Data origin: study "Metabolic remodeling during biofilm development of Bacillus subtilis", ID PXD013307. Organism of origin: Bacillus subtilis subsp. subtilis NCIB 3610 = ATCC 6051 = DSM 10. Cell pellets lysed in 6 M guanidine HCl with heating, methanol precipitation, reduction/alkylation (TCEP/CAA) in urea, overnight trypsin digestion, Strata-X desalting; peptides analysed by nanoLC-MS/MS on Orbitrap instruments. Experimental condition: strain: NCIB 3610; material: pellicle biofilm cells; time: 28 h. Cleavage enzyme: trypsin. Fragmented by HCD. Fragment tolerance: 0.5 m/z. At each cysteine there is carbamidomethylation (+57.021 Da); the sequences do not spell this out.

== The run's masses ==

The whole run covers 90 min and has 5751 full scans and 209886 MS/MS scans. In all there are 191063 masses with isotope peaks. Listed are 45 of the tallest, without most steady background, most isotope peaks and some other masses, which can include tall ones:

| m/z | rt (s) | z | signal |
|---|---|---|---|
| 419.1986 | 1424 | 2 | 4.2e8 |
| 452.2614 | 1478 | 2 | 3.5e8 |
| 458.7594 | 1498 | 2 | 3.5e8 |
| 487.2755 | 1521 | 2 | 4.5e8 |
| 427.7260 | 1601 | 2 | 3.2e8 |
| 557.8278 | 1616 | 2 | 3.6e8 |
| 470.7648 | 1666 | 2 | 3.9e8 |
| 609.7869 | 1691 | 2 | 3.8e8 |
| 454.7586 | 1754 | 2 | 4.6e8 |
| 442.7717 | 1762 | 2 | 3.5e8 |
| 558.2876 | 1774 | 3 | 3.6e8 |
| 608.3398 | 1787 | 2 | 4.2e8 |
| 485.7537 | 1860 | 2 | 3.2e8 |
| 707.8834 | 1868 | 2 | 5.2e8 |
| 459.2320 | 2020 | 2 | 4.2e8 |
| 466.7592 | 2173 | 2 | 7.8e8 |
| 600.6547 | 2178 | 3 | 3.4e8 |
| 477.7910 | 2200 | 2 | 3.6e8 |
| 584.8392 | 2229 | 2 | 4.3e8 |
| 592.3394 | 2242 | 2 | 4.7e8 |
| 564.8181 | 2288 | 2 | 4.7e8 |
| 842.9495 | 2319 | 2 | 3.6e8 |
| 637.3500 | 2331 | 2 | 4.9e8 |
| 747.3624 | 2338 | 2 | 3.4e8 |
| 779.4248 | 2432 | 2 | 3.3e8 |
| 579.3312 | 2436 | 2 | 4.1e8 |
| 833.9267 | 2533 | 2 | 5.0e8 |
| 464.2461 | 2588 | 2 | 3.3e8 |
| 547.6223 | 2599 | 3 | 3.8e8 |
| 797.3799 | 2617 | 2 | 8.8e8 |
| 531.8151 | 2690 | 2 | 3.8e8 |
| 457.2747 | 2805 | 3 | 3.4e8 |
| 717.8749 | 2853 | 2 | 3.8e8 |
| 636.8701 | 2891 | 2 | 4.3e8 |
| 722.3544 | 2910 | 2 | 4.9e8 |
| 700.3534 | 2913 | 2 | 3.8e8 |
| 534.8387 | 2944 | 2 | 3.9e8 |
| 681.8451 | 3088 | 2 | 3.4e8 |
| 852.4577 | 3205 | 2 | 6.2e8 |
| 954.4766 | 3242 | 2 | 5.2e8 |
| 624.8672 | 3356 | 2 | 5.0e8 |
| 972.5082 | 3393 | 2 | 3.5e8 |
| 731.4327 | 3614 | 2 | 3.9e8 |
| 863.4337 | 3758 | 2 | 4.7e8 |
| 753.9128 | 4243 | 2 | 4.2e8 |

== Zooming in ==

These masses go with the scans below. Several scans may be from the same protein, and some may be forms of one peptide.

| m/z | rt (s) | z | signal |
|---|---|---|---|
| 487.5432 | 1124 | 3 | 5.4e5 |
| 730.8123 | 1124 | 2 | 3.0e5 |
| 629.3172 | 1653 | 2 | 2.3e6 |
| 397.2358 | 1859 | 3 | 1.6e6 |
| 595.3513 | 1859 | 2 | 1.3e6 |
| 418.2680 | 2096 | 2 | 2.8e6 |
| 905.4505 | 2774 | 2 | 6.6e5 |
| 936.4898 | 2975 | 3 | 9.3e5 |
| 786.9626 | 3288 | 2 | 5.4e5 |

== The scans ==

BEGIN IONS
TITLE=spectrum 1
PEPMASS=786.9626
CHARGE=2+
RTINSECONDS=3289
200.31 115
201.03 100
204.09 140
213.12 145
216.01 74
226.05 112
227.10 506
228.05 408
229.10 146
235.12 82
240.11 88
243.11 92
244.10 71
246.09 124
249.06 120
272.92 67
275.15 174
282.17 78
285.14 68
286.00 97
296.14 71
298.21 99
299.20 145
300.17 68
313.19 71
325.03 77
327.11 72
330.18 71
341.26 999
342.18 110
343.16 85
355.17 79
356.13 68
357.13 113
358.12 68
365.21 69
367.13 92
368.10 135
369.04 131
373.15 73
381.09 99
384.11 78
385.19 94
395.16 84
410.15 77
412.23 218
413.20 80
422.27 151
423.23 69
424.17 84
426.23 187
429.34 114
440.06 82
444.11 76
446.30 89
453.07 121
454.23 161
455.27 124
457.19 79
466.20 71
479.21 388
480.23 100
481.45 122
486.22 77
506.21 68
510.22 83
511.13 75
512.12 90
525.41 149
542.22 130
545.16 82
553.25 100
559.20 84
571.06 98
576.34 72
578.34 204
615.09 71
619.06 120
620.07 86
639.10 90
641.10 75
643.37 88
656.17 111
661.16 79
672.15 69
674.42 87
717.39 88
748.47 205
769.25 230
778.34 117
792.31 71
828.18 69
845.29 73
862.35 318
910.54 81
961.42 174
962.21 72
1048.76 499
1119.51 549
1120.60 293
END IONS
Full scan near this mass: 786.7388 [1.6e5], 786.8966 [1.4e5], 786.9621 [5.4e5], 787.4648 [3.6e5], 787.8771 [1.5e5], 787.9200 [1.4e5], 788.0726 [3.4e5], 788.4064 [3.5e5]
Marked peaks:
y2+ +GK: 204.09
y3+ +A: 275.15
y4+ +F: 422.27
y5+ +G: 479.21
y6+ +V: 578.34
y8+ +GL: 748.47
y9+ +N: 862.35
y10+ +V: 961.42
y10++: 481.45
y11+ +S: 1048.76
y12+ +A: 1119.51
b2+ +II: 227.10
b3+ +N: 341.26
b4+ +I: 454.23
b5+ +A: 525.41
a3+: 313.19
a4+: 426.23
y5+ isotope: 480.23
y12+ isotope: 1120.60
Best candidate: IINIASVNGLVGFAGK
Probability: 0.99

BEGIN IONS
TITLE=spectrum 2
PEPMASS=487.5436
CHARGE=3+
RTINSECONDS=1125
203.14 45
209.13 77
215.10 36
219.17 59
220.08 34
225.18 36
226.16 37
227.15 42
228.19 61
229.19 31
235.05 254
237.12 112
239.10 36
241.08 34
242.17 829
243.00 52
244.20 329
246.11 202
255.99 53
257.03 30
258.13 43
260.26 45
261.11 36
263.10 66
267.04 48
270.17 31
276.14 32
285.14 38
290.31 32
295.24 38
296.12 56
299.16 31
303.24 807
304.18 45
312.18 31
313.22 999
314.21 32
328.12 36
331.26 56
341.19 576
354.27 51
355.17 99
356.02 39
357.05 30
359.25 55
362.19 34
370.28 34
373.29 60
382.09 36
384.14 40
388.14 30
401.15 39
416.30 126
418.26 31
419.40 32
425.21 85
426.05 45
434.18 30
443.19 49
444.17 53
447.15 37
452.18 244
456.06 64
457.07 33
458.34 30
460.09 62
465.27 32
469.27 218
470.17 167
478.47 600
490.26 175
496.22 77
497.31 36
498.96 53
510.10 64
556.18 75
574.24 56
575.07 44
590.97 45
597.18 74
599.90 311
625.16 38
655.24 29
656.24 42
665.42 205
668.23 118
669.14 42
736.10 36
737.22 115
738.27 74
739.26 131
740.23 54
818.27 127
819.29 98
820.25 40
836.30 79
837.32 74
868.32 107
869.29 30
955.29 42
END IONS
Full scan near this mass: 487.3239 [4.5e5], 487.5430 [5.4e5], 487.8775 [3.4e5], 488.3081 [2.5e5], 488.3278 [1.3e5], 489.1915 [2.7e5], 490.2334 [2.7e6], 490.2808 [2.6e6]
Marked peaks:
y2+ +PK: 244.20
y4+ +HE: 510.10
y5+ +S: 597.18
y6+ +A: 668.23
y7+ +A: 739.26
y8+ +E: 868.32
y11++ +SDQ: 599.90
y12++ +M: 665.42
b2+ +MM: 263.10
y3-H2O+: 355.17
a2+: 235.05
y6+ isotope: 669.14
y7+ isotope: 740.23
y8+ isotope: 869.29
Best candidate: MMSDQEAASHEPK
Probability: 0.99

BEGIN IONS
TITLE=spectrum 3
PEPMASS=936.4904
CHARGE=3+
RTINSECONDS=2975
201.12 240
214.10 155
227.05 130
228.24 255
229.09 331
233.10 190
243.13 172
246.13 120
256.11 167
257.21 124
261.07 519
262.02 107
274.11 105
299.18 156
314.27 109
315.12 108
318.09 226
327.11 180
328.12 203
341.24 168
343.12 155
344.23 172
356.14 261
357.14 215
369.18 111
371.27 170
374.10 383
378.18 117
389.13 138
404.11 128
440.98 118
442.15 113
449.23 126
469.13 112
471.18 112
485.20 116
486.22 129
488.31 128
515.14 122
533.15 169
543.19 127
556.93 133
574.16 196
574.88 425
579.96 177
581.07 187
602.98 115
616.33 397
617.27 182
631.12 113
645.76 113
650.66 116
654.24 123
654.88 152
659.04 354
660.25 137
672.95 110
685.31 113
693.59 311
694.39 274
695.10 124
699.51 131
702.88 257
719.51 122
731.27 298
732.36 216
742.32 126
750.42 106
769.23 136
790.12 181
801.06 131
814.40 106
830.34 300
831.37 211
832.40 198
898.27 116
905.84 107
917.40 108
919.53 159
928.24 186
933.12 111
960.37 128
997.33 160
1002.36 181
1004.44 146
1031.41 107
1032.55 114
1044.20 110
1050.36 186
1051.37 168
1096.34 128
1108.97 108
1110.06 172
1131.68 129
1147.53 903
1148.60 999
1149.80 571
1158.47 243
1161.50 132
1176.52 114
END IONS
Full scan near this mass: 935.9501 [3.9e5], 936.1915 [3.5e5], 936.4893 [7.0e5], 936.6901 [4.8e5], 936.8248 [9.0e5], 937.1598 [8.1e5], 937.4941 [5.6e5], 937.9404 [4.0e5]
Marked peaks:
y2+ +VR: 274.11
y4+ +QL: 515.14
y5+ +T: 616.33
y6+ +D: 731.27
y7+ +V: 830.34
y9+ +GY: 1050.36
y10+ +P: 1147.53
b4+: 341.24
b11+: 1002.36
b14++ +TVN: 659.04
b9-H2O+: 814.40
y5+ isotope: 617.27
Best candidate: VGALEGAPHGITVNALCPGYVDTQLVR
Probability: 0.99

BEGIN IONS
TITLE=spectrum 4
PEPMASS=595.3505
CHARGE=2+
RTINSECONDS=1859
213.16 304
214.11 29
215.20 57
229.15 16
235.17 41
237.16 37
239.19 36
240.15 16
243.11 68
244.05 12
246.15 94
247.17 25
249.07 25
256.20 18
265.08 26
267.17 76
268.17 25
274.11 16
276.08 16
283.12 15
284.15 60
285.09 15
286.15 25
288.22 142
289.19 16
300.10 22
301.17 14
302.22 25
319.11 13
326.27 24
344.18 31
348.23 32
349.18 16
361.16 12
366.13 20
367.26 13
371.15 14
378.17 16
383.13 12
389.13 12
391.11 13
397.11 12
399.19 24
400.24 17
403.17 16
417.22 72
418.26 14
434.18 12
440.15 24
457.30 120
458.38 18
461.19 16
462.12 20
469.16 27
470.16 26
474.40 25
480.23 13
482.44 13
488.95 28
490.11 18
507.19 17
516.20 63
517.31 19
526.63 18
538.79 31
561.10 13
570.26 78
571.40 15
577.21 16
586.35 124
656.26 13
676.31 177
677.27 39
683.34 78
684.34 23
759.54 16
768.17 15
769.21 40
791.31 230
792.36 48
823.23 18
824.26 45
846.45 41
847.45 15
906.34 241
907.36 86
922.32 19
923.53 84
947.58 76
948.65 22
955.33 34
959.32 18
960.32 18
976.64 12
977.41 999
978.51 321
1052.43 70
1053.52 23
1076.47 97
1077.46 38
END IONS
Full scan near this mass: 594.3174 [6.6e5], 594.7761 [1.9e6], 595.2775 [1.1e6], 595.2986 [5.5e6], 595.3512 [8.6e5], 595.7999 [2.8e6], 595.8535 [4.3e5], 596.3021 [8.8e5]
Marked peaks:
y4+: 457.30
y5+ +I: 570.26
y6+ +I: 683.34
y7+ +Y: 846.45
y8+ +T: 947.58
y8++: 474.40
y9+ +E: 1076.47
y9++: 538.79
b2+ +LE: 243.11
b3+ +T: 344.18
y4-NH3+: 440.15
a2+: 215.20
prec-H2O++: 586.35
y4+ isotope: 458.38
y5+ isotope: 571.40
y6+ isotope: 684.34
y7+ isotope: 847.45
y8+ isotope: 948.65
y9+ isotope: 1077.46
Best candidate: LETYIIPGKR
Probability: 0.90

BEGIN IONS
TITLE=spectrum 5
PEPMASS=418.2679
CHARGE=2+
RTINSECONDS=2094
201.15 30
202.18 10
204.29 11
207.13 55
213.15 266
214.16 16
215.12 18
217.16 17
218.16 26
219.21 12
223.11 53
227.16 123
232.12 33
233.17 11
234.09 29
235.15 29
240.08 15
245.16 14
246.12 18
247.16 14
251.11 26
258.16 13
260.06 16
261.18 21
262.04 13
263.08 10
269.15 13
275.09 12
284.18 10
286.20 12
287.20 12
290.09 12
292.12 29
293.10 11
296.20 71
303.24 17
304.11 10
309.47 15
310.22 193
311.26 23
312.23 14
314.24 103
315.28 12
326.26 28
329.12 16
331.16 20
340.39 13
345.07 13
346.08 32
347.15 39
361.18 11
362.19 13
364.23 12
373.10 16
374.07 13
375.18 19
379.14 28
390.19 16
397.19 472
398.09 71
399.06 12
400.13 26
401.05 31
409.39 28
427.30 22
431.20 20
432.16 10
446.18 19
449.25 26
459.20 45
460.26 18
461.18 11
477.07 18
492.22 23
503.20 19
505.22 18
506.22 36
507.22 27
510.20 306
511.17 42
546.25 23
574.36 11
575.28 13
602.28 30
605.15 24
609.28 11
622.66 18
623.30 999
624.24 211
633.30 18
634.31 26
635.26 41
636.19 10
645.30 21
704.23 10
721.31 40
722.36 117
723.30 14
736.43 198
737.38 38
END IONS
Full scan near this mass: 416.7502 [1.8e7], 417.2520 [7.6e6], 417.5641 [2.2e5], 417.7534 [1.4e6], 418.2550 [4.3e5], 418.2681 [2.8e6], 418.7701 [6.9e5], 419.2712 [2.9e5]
Marked peaks:
y2+ +YK: 310.22
y3+ +S: 397.19
y4+ +I: 510.20
y5+ +I: 623.30
y6+ +I: 736.43
b2+ +VI: 213.15
b3+ +I: 326.26
y2-H2O+: 292.12
y3-H2O+: 379.14
y4-H2O+: 492.22
y3+ isotope: 398.09
y4+ isotope: 511.17
y5+ isotope: 624.24
y6+ isotope: 737.38
Best candidate: VIIISYK
Probability: 0.98

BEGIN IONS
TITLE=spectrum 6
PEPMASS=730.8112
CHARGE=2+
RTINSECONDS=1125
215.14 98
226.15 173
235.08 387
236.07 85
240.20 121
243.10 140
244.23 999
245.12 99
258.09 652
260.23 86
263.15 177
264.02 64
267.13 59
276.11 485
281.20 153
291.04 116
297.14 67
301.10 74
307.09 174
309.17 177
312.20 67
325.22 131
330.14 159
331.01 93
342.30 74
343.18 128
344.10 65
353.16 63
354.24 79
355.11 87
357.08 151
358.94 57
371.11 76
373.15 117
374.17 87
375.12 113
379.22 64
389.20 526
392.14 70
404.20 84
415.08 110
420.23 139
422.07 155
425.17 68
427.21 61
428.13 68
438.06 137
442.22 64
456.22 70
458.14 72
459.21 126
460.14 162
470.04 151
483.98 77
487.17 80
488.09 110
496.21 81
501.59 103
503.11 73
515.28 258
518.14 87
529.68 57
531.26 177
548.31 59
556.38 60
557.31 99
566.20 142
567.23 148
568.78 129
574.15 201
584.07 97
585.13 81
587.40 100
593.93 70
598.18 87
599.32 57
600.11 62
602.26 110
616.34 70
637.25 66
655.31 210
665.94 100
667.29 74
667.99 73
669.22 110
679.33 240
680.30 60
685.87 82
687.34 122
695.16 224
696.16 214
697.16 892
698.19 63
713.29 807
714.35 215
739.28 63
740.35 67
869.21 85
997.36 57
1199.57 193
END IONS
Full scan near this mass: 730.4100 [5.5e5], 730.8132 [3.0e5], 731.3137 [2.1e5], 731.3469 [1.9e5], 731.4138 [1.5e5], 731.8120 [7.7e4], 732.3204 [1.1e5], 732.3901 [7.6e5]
The same neutral mass as scan 2, in a different charge state and at about the same time. The peaks in common include that scan's b2+, y2+ and y7+.
Marked peaks:
y2+ +PK: 244.23
y3+ +E: 373.15
y7+: 739.28
y10++ +DQE: 556.38
b2+ +MM: 263.15
y2-H2O+: 226.15
y3-H2O+: 355.11
a2+: 235.08
Best candidate: MMSDQEAASHEPK
Probability: 0.90

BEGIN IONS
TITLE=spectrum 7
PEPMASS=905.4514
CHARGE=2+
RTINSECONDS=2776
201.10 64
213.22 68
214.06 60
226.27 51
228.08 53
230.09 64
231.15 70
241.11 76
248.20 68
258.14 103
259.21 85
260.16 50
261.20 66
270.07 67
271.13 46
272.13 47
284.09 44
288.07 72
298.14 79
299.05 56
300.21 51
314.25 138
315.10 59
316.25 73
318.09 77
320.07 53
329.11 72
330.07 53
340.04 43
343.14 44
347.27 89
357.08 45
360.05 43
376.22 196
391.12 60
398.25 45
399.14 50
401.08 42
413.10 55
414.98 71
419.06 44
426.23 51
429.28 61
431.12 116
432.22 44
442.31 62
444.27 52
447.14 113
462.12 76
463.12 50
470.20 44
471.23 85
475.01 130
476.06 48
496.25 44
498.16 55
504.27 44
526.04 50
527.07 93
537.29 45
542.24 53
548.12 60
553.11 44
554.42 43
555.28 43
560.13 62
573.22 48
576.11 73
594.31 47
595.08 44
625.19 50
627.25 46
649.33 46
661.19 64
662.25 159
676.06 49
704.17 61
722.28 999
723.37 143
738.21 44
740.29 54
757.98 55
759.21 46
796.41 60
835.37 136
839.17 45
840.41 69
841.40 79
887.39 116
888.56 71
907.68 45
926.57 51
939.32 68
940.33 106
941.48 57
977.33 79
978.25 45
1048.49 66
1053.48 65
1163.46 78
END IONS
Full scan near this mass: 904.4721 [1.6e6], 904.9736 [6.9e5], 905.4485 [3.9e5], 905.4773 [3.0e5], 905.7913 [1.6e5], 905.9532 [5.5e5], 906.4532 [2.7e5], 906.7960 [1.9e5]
Marked peaks:
y2+ +TK: 248.20
y3+ +V: 347.27
y4+ +D: 462.12
y5+ +Y: 625.19
y6+ +P: 722.28
y7+ +I: 835.37
y10+ +AAA: 1048.49
y11+ +D: 1163.46
b3+ +LAE: 314.25
y2-H2O+: 230.09
y3-H2O+: 329.11
y6+ isotope: 723.37
Best candidate: LAEEGFDAAAIPYDVTK
Probability: 0.99

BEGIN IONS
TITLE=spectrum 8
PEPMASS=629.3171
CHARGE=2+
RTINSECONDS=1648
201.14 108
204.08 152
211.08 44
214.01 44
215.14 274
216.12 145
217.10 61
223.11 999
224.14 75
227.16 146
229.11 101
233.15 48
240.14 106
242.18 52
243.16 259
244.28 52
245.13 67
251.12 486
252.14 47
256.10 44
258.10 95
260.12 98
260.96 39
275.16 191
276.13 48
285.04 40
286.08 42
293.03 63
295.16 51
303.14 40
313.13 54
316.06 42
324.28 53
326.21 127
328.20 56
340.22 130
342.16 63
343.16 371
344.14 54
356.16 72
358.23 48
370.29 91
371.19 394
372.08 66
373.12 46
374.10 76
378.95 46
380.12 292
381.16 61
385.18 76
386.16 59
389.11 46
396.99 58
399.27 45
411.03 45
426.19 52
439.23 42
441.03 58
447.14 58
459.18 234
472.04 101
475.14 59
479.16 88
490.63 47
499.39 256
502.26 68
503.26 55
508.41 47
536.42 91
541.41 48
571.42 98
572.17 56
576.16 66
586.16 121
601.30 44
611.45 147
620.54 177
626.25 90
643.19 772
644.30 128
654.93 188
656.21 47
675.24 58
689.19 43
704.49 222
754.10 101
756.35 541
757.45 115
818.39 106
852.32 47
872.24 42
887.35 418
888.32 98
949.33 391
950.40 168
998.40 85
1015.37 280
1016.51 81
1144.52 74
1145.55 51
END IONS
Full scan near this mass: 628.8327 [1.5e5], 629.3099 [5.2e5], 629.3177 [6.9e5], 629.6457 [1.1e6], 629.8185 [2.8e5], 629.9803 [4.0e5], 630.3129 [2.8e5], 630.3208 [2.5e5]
Marked peaks:
y5+: 586.16
y6+ +G: 643.19
y7+ +L: 756.35
y8+ +M: 887.35
y9+ +Q: 1015.37
y10+ +E: 1144.52
b2+ +IE: 243.16
b3+ +Q: 371.19
b4+ +M: 502.26
y2-NH3+: 229.11
y3-NH3+: 326.21
y6-NH3+: 626.25
y9-NH3+: 998.40
y9-H2O++: 499.39
a2+: 215.14
y3+ or a3+: 343.16
prec-H2O++: 620.54
b3+ isotope: 372.08
y6+ isotope: 644.30
y7+ isotope: 757.45
y8+ isotope: 888.32
y9+ isotope: 1016.51
y10+ isotope: 1145.55
Best candidate: IEQMLGNEPAR
Probability: 0.99

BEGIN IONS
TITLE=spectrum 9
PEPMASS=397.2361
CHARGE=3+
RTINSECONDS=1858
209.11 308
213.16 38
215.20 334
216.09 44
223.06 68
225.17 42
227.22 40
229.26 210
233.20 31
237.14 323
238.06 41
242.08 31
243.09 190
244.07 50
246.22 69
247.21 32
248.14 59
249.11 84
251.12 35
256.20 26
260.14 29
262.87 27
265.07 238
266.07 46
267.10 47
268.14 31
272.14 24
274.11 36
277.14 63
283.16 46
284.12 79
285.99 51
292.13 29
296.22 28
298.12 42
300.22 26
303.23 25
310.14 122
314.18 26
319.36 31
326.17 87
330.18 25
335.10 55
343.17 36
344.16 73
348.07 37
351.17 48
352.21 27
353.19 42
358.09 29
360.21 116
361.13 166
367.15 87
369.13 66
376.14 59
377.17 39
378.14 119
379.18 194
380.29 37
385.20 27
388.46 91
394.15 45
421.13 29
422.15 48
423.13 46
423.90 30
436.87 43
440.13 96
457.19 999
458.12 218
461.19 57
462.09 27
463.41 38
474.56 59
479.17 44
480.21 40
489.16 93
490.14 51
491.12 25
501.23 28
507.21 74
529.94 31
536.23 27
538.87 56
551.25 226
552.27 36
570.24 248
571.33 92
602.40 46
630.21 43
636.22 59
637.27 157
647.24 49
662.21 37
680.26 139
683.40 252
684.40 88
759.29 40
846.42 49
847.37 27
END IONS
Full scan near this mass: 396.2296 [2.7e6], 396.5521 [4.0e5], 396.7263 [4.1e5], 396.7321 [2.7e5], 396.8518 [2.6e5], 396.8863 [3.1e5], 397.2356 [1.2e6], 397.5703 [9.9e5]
The same neutral mass as scan 4, at another charge and at about the same time. The peaks in common include that scan's b2+, b3+, y4+, y5+, y6+ and y7+.
Marked peaks:
y2+ +KR: 303.23
y3+ +G: 360.21
y4+ +P: 457.19
y4++: 229.26
y5+ +I: 570.24
y6+ +I: 683.40
y7+ +Y: 846.42
b2+ +LE: 243.09
b3+ +T: 344.16
b4+ +Y: 507.21
b6++ +II: 367.15
y4-NH3+: 440.13
b3-H2O+: 326.17
b4-H2O+: 489.16
a2+: 215.20
y4+ isotope: 458.12
y5+ isotope: 571.33
y6+ isotope: 684.40
y7+ isotope: 847.37
Best candidate: LETYIIPGKR
Probability: 0.99

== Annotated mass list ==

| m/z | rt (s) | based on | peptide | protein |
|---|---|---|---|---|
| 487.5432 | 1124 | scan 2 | MMSDQEAASHEPK | panD |
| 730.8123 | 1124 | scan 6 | MMSDQEAASHEPK | panD |
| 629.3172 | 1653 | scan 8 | IEQMLGNEPAR | panD |
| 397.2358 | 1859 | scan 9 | LETYIIPGKR | panD |
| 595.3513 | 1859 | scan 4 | LETYIIPGKR | panD |
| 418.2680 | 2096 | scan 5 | VIIISYK | panD |
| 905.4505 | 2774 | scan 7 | LAEEGFDAAAIPYDVTK | yxjF |
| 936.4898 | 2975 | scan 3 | VGALEGAPHGITVNALCPGYVDTQLVR | yxjF |
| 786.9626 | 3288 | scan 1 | IINIASVNGLVGFAGK | yxjF |

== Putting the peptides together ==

- Scans 1, 3 and 7: 3 peptides of Uncharacterized oxidoreductase YxjF (yxjF, P42317). These scans cover residues 47-63, 134-149 and 165-191 of its 257 residues.
- Scans 2, 4, 5, 6, 8 and 9: 4 peptides of Aspartate 1-decarboxylase (panD, P52999). These scans cover residues 55-64, 85-104 and 114-124 of its 127 residues.